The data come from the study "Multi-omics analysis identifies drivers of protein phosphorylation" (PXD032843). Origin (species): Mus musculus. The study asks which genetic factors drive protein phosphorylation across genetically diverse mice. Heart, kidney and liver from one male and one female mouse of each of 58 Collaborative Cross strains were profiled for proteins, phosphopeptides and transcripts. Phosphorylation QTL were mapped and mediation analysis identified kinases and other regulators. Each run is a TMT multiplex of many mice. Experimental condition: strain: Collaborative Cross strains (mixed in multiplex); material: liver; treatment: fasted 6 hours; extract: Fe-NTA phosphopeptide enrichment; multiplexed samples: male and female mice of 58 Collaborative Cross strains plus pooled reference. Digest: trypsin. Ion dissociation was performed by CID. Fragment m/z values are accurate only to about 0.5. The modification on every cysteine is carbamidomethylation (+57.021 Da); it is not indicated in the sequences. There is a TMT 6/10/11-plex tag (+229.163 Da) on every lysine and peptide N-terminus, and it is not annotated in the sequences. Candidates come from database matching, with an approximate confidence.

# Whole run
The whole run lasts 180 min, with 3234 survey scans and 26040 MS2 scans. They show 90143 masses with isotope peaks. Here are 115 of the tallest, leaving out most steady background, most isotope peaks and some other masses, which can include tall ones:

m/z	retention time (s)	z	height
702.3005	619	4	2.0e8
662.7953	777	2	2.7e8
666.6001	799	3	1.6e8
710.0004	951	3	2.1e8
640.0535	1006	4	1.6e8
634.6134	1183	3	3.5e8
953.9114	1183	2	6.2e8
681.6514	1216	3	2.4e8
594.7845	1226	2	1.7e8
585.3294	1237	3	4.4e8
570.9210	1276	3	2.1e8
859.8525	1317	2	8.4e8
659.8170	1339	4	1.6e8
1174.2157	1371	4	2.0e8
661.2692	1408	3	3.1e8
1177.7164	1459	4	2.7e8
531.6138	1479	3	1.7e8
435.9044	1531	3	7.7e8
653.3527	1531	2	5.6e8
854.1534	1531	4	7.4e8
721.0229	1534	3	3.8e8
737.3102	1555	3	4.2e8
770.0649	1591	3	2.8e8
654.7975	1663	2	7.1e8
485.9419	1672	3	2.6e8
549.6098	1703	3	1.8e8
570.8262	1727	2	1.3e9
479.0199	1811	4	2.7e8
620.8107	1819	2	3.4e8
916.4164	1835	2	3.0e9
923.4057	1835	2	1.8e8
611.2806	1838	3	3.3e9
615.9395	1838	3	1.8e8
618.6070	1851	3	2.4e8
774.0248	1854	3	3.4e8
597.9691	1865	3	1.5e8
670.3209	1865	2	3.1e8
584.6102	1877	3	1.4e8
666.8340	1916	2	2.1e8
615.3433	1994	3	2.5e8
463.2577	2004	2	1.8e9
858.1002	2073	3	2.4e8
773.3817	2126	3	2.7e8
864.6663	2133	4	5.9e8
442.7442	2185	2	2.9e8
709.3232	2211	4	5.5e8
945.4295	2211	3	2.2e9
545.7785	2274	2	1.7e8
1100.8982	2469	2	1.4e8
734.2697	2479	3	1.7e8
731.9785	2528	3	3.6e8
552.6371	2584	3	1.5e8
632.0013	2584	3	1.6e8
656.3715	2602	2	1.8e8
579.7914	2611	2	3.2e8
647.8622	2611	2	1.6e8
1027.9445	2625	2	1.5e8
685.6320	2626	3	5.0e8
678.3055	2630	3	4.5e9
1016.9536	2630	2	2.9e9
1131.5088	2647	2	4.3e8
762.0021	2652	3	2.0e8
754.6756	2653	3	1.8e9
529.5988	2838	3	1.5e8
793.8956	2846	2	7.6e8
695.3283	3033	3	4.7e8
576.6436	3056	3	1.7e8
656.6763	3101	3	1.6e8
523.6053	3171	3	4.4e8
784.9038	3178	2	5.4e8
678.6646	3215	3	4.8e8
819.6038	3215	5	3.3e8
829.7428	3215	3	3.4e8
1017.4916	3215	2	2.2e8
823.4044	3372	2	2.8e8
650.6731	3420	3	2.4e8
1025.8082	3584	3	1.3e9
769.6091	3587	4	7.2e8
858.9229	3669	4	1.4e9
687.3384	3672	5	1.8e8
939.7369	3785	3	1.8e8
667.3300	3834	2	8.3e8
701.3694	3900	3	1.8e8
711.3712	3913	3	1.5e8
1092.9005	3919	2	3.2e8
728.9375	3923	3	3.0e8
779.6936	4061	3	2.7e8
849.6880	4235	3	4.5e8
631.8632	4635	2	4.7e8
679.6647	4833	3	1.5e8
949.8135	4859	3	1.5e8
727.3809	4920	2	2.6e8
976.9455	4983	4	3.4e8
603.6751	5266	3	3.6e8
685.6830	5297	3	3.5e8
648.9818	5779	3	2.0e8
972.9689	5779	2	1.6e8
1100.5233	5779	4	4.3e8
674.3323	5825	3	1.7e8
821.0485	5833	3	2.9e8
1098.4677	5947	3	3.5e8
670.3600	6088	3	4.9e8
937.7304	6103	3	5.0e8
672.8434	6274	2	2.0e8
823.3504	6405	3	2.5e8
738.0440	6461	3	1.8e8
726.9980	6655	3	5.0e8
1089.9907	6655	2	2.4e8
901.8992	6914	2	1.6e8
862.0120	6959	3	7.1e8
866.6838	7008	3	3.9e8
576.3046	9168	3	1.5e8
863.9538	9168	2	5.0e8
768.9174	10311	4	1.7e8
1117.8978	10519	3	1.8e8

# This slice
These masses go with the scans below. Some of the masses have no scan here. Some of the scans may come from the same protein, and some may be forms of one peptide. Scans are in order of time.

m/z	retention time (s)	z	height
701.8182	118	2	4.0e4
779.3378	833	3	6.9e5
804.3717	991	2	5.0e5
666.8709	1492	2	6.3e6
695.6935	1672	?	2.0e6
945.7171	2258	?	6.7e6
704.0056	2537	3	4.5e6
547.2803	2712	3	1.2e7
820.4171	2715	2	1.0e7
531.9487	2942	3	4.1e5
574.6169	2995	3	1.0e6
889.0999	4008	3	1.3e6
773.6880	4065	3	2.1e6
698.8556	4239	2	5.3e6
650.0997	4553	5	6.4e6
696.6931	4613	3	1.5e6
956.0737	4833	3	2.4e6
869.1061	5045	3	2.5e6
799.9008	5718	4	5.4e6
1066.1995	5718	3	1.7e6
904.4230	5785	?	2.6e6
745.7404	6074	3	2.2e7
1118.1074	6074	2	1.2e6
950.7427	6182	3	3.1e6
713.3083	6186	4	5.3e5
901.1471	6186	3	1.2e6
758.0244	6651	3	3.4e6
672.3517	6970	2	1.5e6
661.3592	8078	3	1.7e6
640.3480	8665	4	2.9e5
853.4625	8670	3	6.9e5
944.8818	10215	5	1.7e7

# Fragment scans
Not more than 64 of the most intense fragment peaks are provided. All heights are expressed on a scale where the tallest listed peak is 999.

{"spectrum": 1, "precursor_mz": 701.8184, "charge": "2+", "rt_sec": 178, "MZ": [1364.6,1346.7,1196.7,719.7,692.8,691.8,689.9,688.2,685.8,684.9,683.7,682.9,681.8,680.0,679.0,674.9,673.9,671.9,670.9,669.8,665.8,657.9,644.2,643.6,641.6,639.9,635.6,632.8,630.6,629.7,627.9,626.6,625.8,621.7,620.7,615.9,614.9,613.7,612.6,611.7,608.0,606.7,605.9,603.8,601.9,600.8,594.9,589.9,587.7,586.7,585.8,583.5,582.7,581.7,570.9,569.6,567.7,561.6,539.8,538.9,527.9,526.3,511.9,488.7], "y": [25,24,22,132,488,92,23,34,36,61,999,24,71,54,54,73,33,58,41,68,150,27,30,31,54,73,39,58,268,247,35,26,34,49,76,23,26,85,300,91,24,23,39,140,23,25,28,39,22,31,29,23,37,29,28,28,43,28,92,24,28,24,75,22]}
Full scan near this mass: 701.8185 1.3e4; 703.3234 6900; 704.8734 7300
Call: no reliable match

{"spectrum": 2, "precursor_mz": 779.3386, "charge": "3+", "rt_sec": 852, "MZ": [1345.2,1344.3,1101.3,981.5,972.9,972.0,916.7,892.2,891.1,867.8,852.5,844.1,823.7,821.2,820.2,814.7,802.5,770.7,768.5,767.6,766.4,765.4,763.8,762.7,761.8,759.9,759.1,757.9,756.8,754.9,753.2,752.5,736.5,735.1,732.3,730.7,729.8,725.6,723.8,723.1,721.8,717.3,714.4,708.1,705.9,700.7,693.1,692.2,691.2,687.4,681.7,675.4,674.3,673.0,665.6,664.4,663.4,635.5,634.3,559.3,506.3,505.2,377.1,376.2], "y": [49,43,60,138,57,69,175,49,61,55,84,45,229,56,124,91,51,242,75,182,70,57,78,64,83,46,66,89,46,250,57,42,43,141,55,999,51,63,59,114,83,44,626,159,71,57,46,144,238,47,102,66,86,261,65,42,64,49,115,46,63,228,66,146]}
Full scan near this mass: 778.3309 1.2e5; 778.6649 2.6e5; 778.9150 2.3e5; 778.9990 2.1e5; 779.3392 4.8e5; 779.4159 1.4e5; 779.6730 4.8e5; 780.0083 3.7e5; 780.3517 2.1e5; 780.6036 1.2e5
Call: M[+15.9949]QNDS[+79.9663]AENETAEGEEK
Confidence in the match: confident, 98%
Protein: Caldesmon 1 (Cald1, E9QA16)
Peak identities:
376.2 y1
505.2 y2 or b2
559.3 b8-H3PO4^2
634.3 y3
635.5 y3 isotope
673.0 b9^2
691.2 y4
714.4 b10-H2O^2
717.3 b4-NH3
723.1 b10^2
820.2 y5
821.2 y5 isotope
823.7 b12^2
916.7 y14^2 or b14^2
1101.3 b7
1344.3 b9

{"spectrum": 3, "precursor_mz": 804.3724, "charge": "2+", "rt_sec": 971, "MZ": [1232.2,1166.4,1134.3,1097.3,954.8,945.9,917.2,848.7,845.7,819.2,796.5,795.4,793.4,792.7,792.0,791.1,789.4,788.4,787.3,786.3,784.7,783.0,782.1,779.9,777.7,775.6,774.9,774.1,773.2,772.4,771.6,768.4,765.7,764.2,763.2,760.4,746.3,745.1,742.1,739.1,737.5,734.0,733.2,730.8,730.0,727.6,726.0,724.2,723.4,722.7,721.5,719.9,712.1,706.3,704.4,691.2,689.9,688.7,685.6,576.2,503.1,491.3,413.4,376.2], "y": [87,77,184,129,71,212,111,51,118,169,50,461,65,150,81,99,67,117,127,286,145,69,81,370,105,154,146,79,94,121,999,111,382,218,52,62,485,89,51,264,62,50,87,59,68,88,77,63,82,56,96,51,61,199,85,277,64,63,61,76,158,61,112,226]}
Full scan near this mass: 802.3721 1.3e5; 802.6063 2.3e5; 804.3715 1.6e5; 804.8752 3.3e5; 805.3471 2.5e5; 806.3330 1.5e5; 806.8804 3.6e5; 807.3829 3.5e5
Call: NS[+79.9663]YQDAEDK
Confidence in the match: confident, 99%
Protein: Caldesmon 1 (Cald1, E9QA16)
Peak identities:
376.2 y1
491.3 y2
576.2 b3-H3PO4
691.2 y4
704.4 b4-H3PO4
795.4 prec-H2O^2
819.2 b5-H3PO4
917.2 b5
1097.3 y7
1134.3 b8-H3PO4
1166.4 y8-H3PO4
1232.2 b8

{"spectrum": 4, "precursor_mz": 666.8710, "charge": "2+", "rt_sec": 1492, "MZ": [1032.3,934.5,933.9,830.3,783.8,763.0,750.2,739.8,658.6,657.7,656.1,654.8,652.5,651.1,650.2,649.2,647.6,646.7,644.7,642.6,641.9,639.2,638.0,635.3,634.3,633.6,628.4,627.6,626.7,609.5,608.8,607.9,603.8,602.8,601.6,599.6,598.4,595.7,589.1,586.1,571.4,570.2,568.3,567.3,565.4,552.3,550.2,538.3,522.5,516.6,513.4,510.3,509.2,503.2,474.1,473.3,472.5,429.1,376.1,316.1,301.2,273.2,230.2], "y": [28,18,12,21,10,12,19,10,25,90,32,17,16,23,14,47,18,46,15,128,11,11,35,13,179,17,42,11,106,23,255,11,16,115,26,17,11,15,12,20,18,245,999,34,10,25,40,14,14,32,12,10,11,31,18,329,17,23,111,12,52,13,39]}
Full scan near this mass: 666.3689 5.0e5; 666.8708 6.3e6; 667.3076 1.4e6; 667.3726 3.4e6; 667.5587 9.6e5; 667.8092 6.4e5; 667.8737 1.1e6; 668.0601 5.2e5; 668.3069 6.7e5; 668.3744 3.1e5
Call: APST[+79.9663]PPPK
Confidence in the match: tentative, 60%
Other candidates: APS[+79.9663]TPPPK (doubtful, 35%)
The site of the modification is ambiguous.
Protein: Splicing factor, arginine/serine-rich 19 (Scaf1, Q5U4C3)
Peak identities (top candidate):
301.2 b1
376.1 y1
473.3 y2
474.1 y2 isotope
516.6 y7^2
552.3 y3-H2O
568.3 b4-H3PO4
570.2 y3
571.4 y3 isotope
657.7 prec-H2O^2
830.3 y5-H2O
1032.3 y7

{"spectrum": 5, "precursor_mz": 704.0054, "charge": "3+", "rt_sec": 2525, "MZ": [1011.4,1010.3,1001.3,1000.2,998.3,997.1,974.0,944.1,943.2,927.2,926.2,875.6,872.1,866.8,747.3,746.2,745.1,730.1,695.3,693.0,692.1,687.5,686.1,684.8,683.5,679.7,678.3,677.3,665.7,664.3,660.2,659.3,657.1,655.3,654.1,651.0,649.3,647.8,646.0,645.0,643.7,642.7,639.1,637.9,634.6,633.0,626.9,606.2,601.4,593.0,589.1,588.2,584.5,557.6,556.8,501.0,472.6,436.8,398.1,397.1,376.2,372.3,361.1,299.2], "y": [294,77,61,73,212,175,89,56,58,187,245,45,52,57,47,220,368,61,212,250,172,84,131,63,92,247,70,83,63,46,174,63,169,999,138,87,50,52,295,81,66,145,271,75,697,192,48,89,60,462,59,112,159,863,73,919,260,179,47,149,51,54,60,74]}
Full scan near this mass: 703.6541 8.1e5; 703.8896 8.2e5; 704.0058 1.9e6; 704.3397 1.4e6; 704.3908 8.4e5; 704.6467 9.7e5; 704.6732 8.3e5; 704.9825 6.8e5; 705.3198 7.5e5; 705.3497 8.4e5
Call: AAAASAAEAGIAT[+79.9663]PGTEGER
Confidence in the match: fairly confident, 90%
Protein: Isoform Rpn10B of 26S proteasome non-ATPase regulatory subunit 4 (Psmd4, O35226-2) (or a close relative)
Peak identities:
361.1 y3
501.0 b10^2
557.6 b11^2
593.0 b12^2
601.4 b5
634.6 b13-H3PO4^2
745.1 y7
746.2 y7 isotope
872.1 b8
926.2 y8
943.2 b9
997.1 y9

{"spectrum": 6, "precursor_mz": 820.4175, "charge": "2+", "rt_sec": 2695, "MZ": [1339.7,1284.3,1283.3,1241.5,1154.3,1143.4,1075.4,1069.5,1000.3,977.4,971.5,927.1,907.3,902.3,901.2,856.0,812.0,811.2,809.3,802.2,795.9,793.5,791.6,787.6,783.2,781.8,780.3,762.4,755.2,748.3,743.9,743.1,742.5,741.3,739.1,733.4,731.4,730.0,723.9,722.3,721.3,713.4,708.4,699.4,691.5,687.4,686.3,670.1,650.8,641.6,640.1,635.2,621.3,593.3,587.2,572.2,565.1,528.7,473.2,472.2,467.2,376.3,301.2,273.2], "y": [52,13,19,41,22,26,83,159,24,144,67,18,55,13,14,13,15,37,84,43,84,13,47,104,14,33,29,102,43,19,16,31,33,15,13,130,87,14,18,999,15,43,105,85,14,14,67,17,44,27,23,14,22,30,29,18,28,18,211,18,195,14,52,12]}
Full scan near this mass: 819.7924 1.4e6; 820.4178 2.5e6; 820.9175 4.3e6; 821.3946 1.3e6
Call: APS[+79.9663]PAPAVS[+79.9663]PK
Confidence in the match: confident, 99%
Protein: Splicing factor, arginine/serine-rich 19 (Scaf1, Q5U4C3)
Peak identities:
301.2 b1
467.2 b3-H3PO4
473.2 y2
565.1 b3
621.3 y10-H3PO4^2
640.1 y3
641.6 y4-H3PO4
722.3 y4-NH3
733.4 b5
809.3 y6-H3PO4
907.3 y6
977.4 y8-H3PO4
1000.3 b8
1069.5 b9-H3PO4
1075.4 y8
1241.5 y10-H3PO4
1339.7 y10

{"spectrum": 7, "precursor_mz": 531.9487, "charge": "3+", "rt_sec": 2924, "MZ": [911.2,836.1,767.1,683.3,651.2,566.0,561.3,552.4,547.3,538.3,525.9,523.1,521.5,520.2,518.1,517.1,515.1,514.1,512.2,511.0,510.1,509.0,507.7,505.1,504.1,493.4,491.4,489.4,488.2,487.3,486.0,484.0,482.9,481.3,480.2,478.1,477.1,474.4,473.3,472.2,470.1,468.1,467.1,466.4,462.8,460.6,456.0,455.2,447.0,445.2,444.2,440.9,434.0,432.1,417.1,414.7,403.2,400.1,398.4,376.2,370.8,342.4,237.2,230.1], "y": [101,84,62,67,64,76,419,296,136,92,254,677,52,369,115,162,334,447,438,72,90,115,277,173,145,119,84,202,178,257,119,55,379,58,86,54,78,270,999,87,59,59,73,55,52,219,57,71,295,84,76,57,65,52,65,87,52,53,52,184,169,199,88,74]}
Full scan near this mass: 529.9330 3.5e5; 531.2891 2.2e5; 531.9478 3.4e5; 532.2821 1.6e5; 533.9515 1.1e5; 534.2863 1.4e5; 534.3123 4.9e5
Call: DST[+79.9663]PGSGPLPK
Confidence in the match: fairly confident, 85%
Other candidates: DSTPGS[+79.9663]GPLPK (doubtful, 5%)
The site of the modification is ambiguous.
Protein: Splicing factor, arginine/serine-rich 19 (Scaf1, Q5U4C3)
Peak identities (top candidate):
237.2 y2^2
342.4 y4^2
370.8 y5^2
376.2 y1
414.7 y6^2
432.1 b2
473.3 y2
474.4 y2 isotope
491.4 y8^2
505.1 b8^2
512.2 b9-H3PO4^2
552.4 b9-H2O^2
561.3 b9^2
767.1 b5
911.2 b7

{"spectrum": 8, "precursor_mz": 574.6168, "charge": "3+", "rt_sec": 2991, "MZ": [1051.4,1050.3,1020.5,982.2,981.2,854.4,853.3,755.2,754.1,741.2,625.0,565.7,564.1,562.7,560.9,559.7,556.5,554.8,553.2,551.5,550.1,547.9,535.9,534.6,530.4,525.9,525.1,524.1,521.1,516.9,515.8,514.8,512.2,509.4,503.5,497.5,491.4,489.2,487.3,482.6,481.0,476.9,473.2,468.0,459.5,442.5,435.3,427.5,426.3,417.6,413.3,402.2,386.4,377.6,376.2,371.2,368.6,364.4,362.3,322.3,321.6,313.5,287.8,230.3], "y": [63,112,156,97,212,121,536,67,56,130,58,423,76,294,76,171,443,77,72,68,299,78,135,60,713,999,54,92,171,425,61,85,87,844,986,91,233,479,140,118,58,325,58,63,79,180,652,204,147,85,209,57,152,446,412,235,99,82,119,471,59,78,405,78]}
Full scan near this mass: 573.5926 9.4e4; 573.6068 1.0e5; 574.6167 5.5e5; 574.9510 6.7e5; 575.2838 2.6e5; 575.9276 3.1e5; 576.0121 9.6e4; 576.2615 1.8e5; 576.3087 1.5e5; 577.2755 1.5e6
Call: VM[+15.9949]S[+79.9663]PLQS[+79.9663]PTK
Confidence in the match: confident, 98%
Protein: Pleckstrin homology domain-containing family A member 7 (Plekha7, Q3UIL6)
Peak identities:
287.8 y3^2
371.2 y4^2
376.2 y1
386.4 y5-H3PO4^2
427.5 b5^2
435.3 y5^2
442.5 b6-H3PO4^2 or y6-H3PO4^2
476.9 y2
525.9 b7-H3PO4^2
565.7 b7-H2O^2
741.2 y4
755.2 b5-H3PO4
853.3 b5
854.4 b5 isotope
981.2 b6
1050.3 b7-H3PO4
1051.4 b7-H3PO4 isotope

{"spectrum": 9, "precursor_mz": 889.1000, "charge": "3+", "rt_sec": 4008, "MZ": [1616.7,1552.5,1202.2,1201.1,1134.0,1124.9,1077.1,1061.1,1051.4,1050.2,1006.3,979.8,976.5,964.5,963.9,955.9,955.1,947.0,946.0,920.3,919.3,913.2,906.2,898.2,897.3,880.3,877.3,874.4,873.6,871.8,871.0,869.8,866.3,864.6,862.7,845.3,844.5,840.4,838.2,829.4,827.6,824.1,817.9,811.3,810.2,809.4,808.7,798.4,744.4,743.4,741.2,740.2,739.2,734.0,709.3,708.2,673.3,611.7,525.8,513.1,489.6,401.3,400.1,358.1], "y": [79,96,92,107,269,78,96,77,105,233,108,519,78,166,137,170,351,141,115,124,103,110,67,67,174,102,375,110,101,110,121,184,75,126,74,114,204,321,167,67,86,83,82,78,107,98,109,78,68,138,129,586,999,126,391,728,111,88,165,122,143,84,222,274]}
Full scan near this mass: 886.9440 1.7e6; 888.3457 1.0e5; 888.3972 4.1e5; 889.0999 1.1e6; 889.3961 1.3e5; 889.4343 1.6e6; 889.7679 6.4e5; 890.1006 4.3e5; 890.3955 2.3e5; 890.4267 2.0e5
Call: QPPGVPNGPSS[+79.9663]PTNESAPELPQR
Confidence in the match: leaning, 70%
Other candidates: QPPGVPNGPS[+79.9663]SPTNESAPELPQR (doubtful, 10%); QPPGVPNGPSSPT[+79.9663]NESAPELPQR (doubtful, 10%); other (doubtful, 10%)
The site of the modification is ambiguous.
Protein: WAS/WASL-interacting protein family member 2 (Wipf2, Q6PEV3)
Peak identities (top candidate):
358.1 b1
400.1 y3
401.3 y3 isotope
513.1 y4
708.2 b5
709.3 b5 isotope
739.2 y6
740.2 y6 isotope
810.2 y7
873.6 y16^2
880.3 y8-NH3
897.3 y8
898.2 y8 isotope
919.3 b7 or b16-H2O^2
955.1 b17-H2O^2
963.9 b17^2 or b18-H3PO4^2
976.5 b8
979.8 y18^2 or y19-H3PO4^2
1077.1 b19^2

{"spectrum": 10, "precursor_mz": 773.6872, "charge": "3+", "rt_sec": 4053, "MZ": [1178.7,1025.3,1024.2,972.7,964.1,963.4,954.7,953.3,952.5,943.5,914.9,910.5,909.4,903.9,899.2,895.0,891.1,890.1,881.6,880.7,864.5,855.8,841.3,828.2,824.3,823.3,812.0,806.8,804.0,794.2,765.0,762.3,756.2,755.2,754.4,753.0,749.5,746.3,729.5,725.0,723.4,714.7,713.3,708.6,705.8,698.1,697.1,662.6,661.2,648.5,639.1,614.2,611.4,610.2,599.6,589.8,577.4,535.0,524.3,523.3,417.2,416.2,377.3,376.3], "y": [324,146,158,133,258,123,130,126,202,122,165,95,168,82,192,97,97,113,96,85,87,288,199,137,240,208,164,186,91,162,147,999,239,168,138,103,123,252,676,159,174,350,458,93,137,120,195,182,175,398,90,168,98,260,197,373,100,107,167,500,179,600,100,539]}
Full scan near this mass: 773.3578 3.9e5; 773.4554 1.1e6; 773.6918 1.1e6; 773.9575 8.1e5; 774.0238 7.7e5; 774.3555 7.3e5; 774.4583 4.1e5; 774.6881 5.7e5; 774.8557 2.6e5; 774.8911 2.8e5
Call: SFCLSEAGAGS[+79.9663]DSFAM[+15.9949]K
Confidence in the match: tentative, 55%
Other candidates: other (tentative, 45%)
Protein: Short/branched chain specific acyl-CoA dehydrogenase, mitochondrial (Acadsb, Q9DBL1), if the peptide is right
Peak identities:
376.3 y1
377.3 y1 isotope
523.3 y2
524.3 y2 isotope
648.5 y10^2
723.4 y4-H2O
746.3 b12^2
824.3 b5
828.2 y5
943.5 y6
972.7 b16^2

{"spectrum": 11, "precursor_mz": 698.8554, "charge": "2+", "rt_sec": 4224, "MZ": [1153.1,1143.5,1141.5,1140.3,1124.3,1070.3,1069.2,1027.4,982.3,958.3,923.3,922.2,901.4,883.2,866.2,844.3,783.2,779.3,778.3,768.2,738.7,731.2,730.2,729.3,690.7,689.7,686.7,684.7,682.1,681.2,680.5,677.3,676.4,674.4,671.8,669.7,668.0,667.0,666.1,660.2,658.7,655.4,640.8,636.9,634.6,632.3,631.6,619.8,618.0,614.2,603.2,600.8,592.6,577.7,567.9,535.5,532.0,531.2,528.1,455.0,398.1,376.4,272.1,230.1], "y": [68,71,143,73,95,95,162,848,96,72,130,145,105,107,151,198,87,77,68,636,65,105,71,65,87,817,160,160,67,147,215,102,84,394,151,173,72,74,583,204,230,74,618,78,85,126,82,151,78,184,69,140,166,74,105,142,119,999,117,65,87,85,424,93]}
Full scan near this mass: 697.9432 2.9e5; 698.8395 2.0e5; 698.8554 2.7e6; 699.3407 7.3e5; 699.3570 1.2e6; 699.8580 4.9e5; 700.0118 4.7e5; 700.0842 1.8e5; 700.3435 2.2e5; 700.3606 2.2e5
Call: SVDISLGGS[+79.9663]PR
Confidence in the match: confident, 99%
Protein: Pleckstrin homology domain-containing family A member 7 (Plekha7, Q3UIL6)
Peak identities:
272.1 y2
398.1 y4-H3PO4 or b2-H2O
455.0 y5-H3PO4
531.2 b3
532.0 b3 isotope
655.4 y7-H3PO4
666.1 y6
667.0 y6 isotope
689.7 prec-H2O^2
731.2 b5
768.2 y8-H3PO4
844.3 b6
866.2 y8
883.2 y9-H3PO4
901.4 b7
1027.4 b9-H3PO4

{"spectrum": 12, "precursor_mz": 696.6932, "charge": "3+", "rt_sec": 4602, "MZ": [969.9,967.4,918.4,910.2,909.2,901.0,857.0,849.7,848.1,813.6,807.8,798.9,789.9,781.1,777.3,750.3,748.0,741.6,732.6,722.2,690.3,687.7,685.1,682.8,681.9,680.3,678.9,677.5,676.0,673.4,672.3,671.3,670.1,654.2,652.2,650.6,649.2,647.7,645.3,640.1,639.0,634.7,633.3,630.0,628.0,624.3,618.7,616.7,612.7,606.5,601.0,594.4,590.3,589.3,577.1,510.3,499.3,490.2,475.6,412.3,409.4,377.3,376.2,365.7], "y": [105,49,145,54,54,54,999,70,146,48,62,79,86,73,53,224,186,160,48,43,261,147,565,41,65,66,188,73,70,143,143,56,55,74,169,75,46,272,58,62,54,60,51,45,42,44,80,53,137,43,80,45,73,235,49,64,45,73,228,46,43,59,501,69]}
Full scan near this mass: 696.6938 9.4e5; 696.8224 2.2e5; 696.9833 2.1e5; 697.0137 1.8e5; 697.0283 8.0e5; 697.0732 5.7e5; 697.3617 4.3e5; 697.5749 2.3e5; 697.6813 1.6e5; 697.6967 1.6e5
Call: LS[+79.9663]PSTDSSSNLTNVK
Confidence in the match: fairly confident, 90%
Protein: KAT8 regulatory NSL complex subunit 1 (Kansl1, Q80TG1)
Peak identities:
376.2 y1
377.3 y1 isotope
589.3 y3 or b3-H2O
647.7 y10^2
672.3 y4-H2O
673.4 y4-NH3
690.3 y4
741.6 y12^2 or b12-H2O^2
750.3 b12^2
789.9 y13^2
848.1 b14-H2O^2
857.0 b14^2
910.2 b6

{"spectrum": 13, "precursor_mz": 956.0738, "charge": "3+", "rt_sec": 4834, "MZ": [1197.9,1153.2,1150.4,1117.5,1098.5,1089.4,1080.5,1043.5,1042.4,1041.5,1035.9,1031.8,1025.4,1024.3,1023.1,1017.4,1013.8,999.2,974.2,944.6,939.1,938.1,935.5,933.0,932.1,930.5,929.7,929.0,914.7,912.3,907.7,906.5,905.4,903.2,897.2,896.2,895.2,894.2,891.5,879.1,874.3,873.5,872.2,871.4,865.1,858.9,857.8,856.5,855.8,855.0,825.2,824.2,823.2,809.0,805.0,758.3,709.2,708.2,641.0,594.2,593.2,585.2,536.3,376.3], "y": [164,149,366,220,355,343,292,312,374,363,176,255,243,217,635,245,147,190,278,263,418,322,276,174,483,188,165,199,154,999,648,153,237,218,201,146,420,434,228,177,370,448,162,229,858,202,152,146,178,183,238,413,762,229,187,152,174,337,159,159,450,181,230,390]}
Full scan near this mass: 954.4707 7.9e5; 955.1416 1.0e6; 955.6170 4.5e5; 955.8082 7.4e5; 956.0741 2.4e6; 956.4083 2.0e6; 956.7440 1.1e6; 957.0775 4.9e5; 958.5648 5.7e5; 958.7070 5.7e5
Call: ILEGDNGLDS[+79.9663]DM[+15.9949]EEEADDGCK
Confidence in the match: confident, 99%
Protein: Caspase activity and apoptosis inhibitor 1 (Caap1, Q8VDY9)
Peak identities:
376.3 y1
536.3 y2
585.2 b3
593.2 y3
594.2 y3 isotope
708.2 y4
709.2 y4 isotope
809.0 b13-H3PO4^2
823.2 y5
824.2 y5 isotope
857.8 b13^2
871.4 b6
872.2 b6 isotope
873.5 b14-H3PO4^2
894.2 y6
1023.1 y7
1024.3 y7 isotope
1041.5 b8

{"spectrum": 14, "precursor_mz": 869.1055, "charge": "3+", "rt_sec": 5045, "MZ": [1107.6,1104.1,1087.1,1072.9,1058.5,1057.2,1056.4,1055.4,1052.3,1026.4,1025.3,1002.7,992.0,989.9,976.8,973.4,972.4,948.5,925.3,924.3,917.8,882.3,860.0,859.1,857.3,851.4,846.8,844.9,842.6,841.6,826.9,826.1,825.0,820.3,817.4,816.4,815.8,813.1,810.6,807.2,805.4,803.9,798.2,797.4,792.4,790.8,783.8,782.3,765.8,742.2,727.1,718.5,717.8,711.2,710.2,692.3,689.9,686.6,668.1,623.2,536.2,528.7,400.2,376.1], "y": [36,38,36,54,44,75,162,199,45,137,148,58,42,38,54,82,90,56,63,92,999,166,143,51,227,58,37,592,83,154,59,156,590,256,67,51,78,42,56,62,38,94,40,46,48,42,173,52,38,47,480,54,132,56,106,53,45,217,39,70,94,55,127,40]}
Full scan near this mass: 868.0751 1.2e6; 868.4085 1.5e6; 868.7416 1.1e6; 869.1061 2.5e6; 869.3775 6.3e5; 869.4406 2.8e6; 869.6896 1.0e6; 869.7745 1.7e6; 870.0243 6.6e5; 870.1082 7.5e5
Call: VAPPPPALT[+79.9663]PDSQTVDSSCK
Confidence in the match: leaning, 70%
Other candidates: VAPPPPALTPDS[+79.9663]QTVDSSCK (doubtful, 25%)
The site of the modification is ambiguous.
Protein: Splicing factor, arginine/serine-rich 19 (Scaf1, Q5U4C3)
Peak identities (top candidate):
376.1 y1
400.2 b2
536.2 y2
623.2 y3
692.3 y4-H2O
710.2 y4
711.2 y4 isotope
717.8 b12-H2O^2 or y11-H2O^2
727.1 y11^2 or b12^2
790.8 b13^2
792.4 b14-H3PO4^2
807.2 y5-H2O
817.4 y12^2
825.0 y5 or y13-H3PO4^2
924.3 y6
925.3 y6 isotope
972.4 b8
1025.3 y7
1055.4 b9-H3PO4 or y17^2

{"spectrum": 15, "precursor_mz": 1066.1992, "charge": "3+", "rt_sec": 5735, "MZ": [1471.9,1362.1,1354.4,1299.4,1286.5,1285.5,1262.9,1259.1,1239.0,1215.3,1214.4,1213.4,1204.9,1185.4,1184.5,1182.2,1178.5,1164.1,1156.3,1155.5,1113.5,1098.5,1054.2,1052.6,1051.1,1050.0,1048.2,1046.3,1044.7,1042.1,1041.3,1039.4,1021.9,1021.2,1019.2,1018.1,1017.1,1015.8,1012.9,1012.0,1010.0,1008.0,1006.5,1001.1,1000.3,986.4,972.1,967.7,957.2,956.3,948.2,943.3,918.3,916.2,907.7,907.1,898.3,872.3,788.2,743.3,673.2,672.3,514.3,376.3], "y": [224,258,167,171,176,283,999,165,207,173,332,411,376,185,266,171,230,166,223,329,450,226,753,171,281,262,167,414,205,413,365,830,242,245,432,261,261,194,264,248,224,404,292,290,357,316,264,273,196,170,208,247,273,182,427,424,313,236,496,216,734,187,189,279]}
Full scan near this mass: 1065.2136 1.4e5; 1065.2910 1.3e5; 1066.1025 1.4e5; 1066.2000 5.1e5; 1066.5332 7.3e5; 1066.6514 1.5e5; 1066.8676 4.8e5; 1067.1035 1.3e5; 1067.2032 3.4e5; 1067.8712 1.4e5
Call: AAAASAAEAGIATPGTEGERDS[+79.9663]DDALLK
Confidence in the match: fairly confident, 90%
Protein: Isoform Rpn10B of 26S proteasome non-ATPase regulatory subunit 4 (Psmd4, O35226-2) (or a close relative)
Peak identities:
376.3 y1
514.3 b4
672.3 b6
673.2 y4
743.3 b7
788.2 y5
872.3 b8
907.7 y14^2
943.3 b9
956.3 y15^2
1000.3 b10
1006.5 b20^2
1042.1 y17^2
1050.0 y18-H3PO4^2
1098.5 b22-H3PO4^2
1113.5 b11
1178.5 y21-H3PO4^2
1184.5 b12
1204.9 b23^2
1213.4 b24-H3PO4^2
1262.9 y22^2 or b24^2
1285.5 b13
1286.5 b13 isotope
1354.4 b26^2
1362.1 b27-H3PO4^2

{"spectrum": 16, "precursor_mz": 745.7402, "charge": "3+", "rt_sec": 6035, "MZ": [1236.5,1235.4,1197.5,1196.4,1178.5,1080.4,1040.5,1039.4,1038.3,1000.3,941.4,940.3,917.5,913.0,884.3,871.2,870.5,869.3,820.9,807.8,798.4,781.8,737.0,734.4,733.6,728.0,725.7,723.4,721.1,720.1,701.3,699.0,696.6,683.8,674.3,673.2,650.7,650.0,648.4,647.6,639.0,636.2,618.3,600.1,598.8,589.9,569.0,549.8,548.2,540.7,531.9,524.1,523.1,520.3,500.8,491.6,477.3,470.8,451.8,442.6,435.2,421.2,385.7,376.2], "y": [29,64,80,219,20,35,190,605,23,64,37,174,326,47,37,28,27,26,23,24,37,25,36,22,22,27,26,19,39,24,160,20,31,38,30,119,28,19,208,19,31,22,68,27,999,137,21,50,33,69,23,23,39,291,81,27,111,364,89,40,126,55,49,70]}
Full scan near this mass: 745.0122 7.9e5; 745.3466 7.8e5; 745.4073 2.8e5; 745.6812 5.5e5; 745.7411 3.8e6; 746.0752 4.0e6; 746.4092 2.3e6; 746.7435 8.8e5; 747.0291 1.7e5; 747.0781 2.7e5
Call: DTLNPVAVPVSS[+79.9663]PTATK
Confidence in the match: fairly confident, 90%
Protein: La-related protein 4 (Larp4, Q8BWW4)
Peak identities:
376.2 y1
435.2 b6^2
451.8 y7-H3PO4^2
470.8 b7^2
477.3 y2
500.8 y7^2
520.3 b8^2
548.2 y3
549.8 y9-H3PO4^2
589.9 y9-H2O^2
598.8 y9^2
618.3 b10^2
648.4 y10^2
673.2 b4
674.3 b4 isotope
683.8 y11^2
781.8 y13^2
869.3 b6
940.3 b7
941.4 b7 isotope
1000.3 y7
1039.4 b8
1040.5 b8 isotope
1196.4 y9
1235.4 b10
1236.5 b10 isotope

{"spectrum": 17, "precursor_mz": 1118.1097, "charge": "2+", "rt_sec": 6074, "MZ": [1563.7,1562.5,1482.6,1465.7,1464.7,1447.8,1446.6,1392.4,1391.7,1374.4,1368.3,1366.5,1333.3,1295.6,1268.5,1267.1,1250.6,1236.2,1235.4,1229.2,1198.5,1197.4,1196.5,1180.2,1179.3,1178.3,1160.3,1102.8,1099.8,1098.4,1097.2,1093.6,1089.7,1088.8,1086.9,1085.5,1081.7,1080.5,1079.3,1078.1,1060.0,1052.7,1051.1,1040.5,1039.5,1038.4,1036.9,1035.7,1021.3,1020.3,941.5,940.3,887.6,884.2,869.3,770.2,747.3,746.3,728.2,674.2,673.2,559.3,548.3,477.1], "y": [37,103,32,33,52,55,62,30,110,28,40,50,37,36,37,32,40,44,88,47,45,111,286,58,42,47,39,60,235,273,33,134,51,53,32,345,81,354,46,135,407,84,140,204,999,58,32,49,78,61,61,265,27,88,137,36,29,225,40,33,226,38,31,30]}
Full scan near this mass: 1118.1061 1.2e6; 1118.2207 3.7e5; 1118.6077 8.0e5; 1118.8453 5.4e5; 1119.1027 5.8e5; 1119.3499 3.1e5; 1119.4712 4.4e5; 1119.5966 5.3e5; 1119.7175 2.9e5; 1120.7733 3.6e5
Same neutral mass as scan 16, in a different charge state. Recurring here: that scan's b4, b6, b7, b8, y2, y3 and y9.
Call: DTLNPVAVPVSS[+79.9663]PTATK
Confidence in the match: fairly confident, 85%
Other candidates: DTLNPVAVPVS[+79.9663]SPTATK (doubtful, 10%)
The site of the modification is ambiguous.
Protein: La-related protein 4 (Larp4, Q8BWW4)
Peak identities (top candidate):
477.1 y2
548.3 y3
673.2 b4
674.2 b4 isotope
728.2 y5-H2O
746.3 y5
747.3 y5 isotope
770.2 b5
869.3 b6
940.3 b7
941.5 b7 isotope
1021.3 b8-H2O
1039.5 b8
1040.5 b8 isotope
1098.4 y9-H3PO4
1196.5 y9
1197.4 y9 isotope
1268.5 y11-H3PO4
1295.6 y10
1366.5 y11
1391.7 b12-H3PO4
1464.7 y13-H3PO4
1562.5 y13
1563.7 y13 isotope

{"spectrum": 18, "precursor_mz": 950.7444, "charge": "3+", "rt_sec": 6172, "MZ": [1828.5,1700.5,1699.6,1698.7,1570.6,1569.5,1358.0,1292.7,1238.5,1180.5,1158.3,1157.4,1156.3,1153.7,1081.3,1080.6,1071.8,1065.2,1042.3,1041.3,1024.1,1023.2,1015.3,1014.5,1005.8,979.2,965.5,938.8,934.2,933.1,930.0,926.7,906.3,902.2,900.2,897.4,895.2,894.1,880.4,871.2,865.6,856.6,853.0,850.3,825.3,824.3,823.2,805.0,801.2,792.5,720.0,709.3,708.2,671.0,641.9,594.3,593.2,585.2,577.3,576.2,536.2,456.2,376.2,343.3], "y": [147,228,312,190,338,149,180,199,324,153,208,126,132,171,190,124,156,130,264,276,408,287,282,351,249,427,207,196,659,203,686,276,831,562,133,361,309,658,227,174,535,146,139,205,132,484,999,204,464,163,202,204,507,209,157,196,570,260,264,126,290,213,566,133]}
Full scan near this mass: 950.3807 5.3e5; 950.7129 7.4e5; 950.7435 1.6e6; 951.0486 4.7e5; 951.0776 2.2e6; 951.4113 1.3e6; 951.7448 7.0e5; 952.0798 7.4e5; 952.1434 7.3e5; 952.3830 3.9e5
Compared with scan 13, the neutral mass is about 15.99 Da lighter. The peaks in common include scan 13's b8, y1, y2, y3, y4, y5, y6 and y7.
Call: ILEGDNGLDS[+79.9663]DMEEEADDGCK
Confidence in the match: confident, 99%
Protein: Caspase activity and apoptosis inhibitor 1 (Caap1, Q8VDY9)
Peak identities:
343.3 b1
376.2 y1
456.2 b2
536.2 y2
585.2 b3
593.2 y3
594.3 y3 isotope
671.0 b11-H3PO4^2
708.2 y4
709.3 y4 isotope
720.0 b11^2
801.2 b13-H3PO4^2
823.2 y5
824.3 y5 isotope
850.3 b13^2
865.6 b14-H3PO4^2
871.2 b6
894.1 y6
895.2 y6 isotope
930.0 b15-H3PO4^2
965.5 b16-H3PO4^2
979.2 b15^2
1014.5 b16^2
1023.2 y7
1041.3 b8
1071.8 b17^2
1080.6 b18-H3PO4^2
1156.3 b9
1158.3 b19^2
1238.5 b20^2
1569.5 b12
1698.7 b13

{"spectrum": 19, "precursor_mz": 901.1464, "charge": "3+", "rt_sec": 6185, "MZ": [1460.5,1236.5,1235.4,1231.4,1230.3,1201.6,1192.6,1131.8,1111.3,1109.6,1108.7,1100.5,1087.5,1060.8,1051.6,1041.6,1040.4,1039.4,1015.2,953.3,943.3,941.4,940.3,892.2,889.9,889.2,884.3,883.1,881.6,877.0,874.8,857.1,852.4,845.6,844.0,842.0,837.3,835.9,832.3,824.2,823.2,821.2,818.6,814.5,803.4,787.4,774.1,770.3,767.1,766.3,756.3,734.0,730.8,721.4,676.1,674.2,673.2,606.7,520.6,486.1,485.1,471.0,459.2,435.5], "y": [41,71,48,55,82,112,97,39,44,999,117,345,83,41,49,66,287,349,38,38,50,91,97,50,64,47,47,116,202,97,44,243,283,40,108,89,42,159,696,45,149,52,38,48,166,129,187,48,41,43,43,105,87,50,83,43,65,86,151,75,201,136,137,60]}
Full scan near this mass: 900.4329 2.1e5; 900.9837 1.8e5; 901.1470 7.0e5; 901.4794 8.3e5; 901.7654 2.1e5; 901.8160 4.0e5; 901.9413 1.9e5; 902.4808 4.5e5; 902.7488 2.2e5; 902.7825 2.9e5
Relative to scan 17, this peptide measures about 466.21 Da heavier. Recurring here: that scan's b4, b5, b7 and b8. Moved by the same mass: scan 17's y2 to 943.3 (y7 here).
Call: DTLNPVAVPVSS[+79.9663]PTATKPSPAN
Confidence in the match: leaning, 80%
Other candidates: DTLNPVAVPVS[+79.9663]SPTATKPSPAN (doubtful, 10%)
The site of the modification is ambiguous.
Protein: La-related protein 4 (Larp4, Q8BWW4)
Peak identities (top candidate):
485.1 y5
486.1 y5 isotope
606.7 y10^2
673.2 b4
734.0 y12^2
770.3 b5
832.3 y14^2 or y15-H3PO4^2
852.4 b6-NH3
881.6 y15^2 or b16-H3PO4^2
940.3 b7
943.3 y7
1015.2 y18^2
1039.4 b8
1040.4 b8 isotope
1100.5 b17-NH3^2 or b17-H2O^2
1109.6 b17^2
1192.6 b19-NH3^2 or b19-H2O^2
1201.6 b19^2
1235.4 b10
1236.5 b21-H3PO4^2

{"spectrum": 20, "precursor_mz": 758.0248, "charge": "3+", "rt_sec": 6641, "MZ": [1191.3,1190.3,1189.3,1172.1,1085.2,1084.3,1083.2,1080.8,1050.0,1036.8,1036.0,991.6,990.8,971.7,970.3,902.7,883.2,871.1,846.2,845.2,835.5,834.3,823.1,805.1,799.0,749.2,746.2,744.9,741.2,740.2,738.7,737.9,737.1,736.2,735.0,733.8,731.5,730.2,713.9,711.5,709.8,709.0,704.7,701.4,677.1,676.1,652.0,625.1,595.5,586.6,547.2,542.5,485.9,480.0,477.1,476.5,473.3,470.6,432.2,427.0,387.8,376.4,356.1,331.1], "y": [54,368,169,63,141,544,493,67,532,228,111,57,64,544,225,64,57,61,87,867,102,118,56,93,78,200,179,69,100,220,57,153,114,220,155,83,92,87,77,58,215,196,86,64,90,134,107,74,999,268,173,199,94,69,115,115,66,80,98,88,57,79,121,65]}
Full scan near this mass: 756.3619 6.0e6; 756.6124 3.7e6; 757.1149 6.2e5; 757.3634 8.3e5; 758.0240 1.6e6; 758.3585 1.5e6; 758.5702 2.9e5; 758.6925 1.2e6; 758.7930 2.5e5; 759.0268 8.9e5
Call: T[+79.9663]PEVSFLPEEASEDTGVR
Confidence in the match: fairly confident, 90%
Other candidates: TPEVS[+79.9663]FLPEEASEDTGVR (doubtful, 10%)
The site of the modification is ambiguous.
Protein: Splicing factor, arginine/serine-rich 19 (Scaf1, Q5U4C3)
Peak identities (top candidate):
331.1 y3
432.2 y4
473.3 y9-H2O^2
480.0 a2
547.2 y5
595.5 y11^2
652.0 y12^2
676.1 y6
736.2 b4
737.1 b4 isotope
746.2 y7-NH3 or b11-H2O^2
799.0 b12^2
823.1 b5
834.3 y8
883.2 y16^2
970.3 b6
971.7 b15^2
990.8 b16-H2O^2
1050.0 b17^2
1083.2 b7
1189.3 y11

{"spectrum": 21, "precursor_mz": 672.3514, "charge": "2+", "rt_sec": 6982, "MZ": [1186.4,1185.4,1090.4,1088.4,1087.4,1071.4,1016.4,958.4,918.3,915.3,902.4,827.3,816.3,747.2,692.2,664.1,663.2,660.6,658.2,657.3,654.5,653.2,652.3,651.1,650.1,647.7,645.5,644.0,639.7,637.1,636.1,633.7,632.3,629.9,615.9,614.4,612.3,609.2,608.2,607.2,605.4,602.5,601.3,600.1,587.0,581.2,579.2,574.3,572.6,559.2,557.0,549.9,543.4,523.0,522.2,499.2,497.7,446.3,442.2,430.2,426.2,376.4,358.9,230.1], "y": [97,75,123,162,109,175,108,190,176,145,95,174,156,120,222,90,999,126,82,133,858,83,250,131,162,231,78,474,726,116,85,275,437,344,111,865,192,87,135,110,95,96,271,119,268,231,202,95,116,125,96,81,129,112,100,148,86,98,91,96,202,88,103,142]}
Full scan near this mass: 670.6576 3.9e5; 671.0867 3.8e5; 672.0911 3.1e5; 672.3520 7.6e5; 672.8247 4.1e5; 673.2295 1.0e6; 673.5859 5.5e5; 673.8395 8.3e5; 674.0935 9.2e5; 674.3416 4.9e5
Call: TVS[+79.9663]LSQMLR
Confidence in the match: leaning, 70%
Other candidates: TVSLS[+79.9663]QMLR (doubtful, 15%); other (doubtful, 15%)
The site of the modification is ambiguous.
Protein: Protein Noxp20 (Fam114a1, Q9D281)
Peak identities (top candidate):
430.2 b2
499.2 b3-H3PO4
579.2 b3-H2O
612.3 b4-H3PO4
663.2 prec-H2O^2
747.2 y6
816.3 y7-H3PO4
958.4 b7-H3PO4

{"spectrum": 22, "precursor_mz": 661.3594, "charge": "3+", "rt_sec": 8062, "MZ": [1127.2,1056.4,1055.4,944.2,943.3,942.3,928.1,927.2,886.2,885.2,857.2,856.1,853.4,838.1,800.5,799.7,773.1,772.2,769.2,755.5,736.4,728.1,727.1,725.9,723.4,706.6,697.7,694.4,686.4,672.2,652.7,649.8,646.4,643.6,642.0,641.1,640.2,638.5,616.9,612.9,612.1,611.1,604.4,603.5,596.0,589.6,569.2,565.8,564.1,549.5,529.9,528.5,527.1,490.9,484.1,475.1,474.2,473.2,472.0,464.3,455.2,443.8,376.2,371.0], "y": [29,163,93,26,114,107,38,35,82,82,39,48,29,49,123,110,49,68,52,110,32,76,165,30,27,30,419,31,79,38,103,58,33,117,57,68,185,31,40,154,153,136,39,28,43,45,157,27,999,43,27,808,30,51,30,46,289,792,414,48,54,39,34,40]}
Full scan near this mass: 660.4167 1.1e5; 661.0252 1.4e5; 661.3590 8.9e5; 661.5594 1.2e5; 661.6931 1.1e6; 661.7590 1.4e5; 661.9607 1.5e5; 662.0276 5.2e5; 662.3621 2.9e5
Call: SVNEILGLAESS[+79.9663]PK
Confidence in the match: fairly confident, 95%
Protein: Caspase activity and apoptosis inhibitor 1 (Caap1, Q8VDY9)
Peak identities:
376.2 y1
472.0 b7^2
473.2 y2
474.2 y2 isotope
528.5 b8^2
564.1 b9^2
640.2 y3
727.1 y4
728.1 y4 isotope
755.5 b12^2
772.2 b5
838.1 y5-H2O
856.1 y5
885.2 b6
927.2 y6
942.3 b7
1055.4 b8

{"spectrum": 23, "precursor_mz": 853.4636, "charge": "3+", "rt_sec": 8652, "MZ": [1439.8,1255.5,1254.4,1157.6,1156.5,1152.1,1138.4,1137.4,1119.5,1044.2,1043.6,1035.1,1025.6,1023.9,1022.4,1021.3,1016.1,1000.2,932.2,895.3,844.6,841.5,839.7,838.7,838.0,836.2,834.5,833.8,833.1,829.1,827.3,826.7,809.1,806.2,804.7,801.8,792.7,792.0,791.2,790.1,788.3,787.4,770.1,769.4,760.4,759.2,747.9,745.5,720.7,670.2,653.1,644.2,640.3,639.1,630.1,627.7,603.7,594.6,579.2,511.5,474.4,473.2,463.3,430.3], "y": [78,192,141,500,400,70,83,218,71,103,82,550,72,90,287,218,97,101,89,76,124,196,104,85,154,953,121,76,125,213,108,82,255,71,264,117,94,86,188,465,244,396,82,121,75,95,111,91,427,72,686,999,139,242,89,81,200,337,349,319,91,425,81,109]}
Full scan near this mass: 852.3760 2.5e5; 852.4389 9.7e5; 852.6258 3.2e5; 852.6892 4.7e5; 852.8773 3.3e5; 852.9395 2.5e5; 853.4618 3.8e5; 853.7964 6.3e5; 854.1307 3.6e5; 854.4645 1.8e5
Call: TVPLFPHPSVPSLS[+79.9663]PTESK
Confidence in the match: fairly confident, 90%
Other candidates: TVPLFPHPSVPS[+79.9663]LSPTESK (doubtful, 5%)
The site of the modification is ambiguous.
Protein: Pleckstrin homology domain-containing family A member 7 (Plekha7, Q3UIL6)
Peak identities (top candidate):
430.3 b2 or y6-H3PO4^2
463.3 y2
511.5 b7^2
579.2 y8^2 or y9-H3PO4^2
603.7 b9^2
627.7 y9^2
653.1 b10^2
720.7 y11^2
760.4 y12-H2O^2
769.4 y12^2 or b5-H2O
787.4 b5
788.3 b5 isotope
790.1 y5
791.2 y5 isotope
801.8 b13^2
836.2 b14-H3PO4^2
838.0 y13^2
1016.1 y17-H3PO4^2 or y16^2
1021.3 b7
1157.6 y8
1254.4 y9
1255.5 y10-H3PO4
1439.8 y12-H3PO4

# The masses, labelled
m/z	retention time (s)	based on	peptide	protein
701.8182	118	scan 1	not assigned	-
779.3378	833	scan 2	M[+15.9949]QNDS[+79.9663]AENETAEGEEK	Cald1
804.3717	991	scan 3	NS[+79.9663]YQDAEDK	Cald1
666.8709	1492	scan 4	APST[+79.9663]PPPK (site uncertain)	Scaf1
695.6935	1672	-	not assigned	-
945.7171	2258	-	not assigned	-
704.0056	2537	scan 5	AAAASAAEAGIAT[+79.9663]PGTEGER	Psmd4 (or a close relative)
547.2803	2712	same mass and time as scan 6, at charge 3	APS[+79.9663]PAPAVS[+79.9663]PK	Scaf1
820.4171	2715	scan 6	APS[+79.9663]PAPAVS[+79.9663]PK	Scaf1
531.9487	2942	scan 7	DST[+79.9663]PGSGPLPK (site uncertain)	Scaf1
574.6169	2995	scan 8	VM[+15.9949]S[+79.9663]PLQS[+79.9663]PTK	Plekha7
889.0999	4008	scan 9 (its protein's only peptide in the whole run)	QPPGVPNGPSS[+79.9663]PTNESAPELPQR (site uncertain)	Wipf2 (rests on one peptide)
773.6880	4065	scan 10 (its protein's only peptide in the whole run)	SFCLSEAGAGS[+79.9663]DSFAM[+15.9949]K (uncertain)	Acadsb, if the peptide is right (rests on one peptide)
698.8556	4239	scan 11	SVDISLGGS[+79.9663]PR	Plekha7
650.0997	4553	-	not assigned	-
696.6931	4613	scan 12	LS[+79.9663]PSTDSSSNLTNVK	Kansl1
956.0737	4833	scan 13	ILEGDNGLDS[+79.9663]DM[+15.9949]EEEADDGCK	Caap1
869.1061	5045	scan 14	VAPPPPALT[+79.9663]PDSQTVDSSCK (site uncertain)	Scaf1
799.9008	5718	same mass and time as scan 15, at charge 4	AAAASAAEAGIATPGTEGERDS[+79.9663]DDALLK	Psmd4 (or a close relative)
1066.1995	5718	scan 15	AAAASAAEAGIATPGTEGERDS[+79.9663]DDALLK	Psmd4 (or a close relative)
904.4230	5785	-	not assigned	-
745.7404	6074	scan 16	DTLNPVAVPVSS[+79.9663]PTATK	Larp4
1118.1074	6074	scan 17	DTLNPVAVPVSS[+79.9663]PTATK (site uncertain)	Larp4
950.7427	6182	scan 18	ILEGDNGLDS[+79.9663]DMEEEADDGCK	Caap1
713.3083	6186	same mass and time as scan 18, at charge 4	ILEGDNGLDS[+79.9663]DMEEEADDGCK	Caap1
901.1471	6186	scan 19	DTLNPVAVPVSS[+79.9663]PTATKPSPAN (site uncertain)	Larp4
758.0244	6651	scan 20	T[+79.9663]PEVSFLPEEASEDTGVR (site uncertain)	Scaf1
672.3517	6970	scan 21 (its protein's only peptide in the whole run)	TVS[+79.9663]LSQMLR (site uncertain)	Fam114a1 (rests on one peptide)
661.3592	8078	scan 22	SVNEILGLAESS[+79.9663]PK	Caap1
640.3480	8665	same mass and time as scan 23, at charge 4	TVPLFPHPSVPSLS[+79.9663]PTESK (site uncertain)	Plekha7
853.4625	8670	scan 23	TVPLFPHPSVPSLS[+79.9663]PTESK (site uncertain)	Plekha7
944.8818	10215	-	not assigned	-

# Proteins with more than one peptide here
- Scans 2 and 3: 2 peptides of Caldesmon 1 (Cald1, E9QA16). These scans cover residues 137-152 and 175-183 of its 536 residues.
- Scans 4, 6, 7, 14 and 20: 5 peptides of Splicing factor, arginine/serine-rich 19 (Scaf1, Q5U4C3). These scans cover residues 674-684, 749-759 and 920-965 of its 1256 residues.
- Scans 5 and 15: 2 peptides of Isoform Rpn10B of 26S proteasome non-ATPase regulatory subunit 4 (Psmd4, O35226-2). These scans cover residues 238-265 of its 379 residues. Each could also come from a close relative.
- Scans 8, 11 and 23: 3 peptides of Pleckstrin homology domain-containing family A member 7 (Plekha7, Q3UIL6). These scans cover residues 601-611, 840-858 and 898-907 of its 1118 residues.
- Scans 13, 18 and 22: 2 peptides of Caspase activity and apoptosis inhibitor 1 (Caap1, Q8VDY9). These scans cover residues 174-194 and 296-309 of its 356 residues.
- Scans 16, 17 and 19: 2 peptides of La-related protein 4 (Larp4, Q8BWW4). These scans cover residues 568-589 of its 719 residues.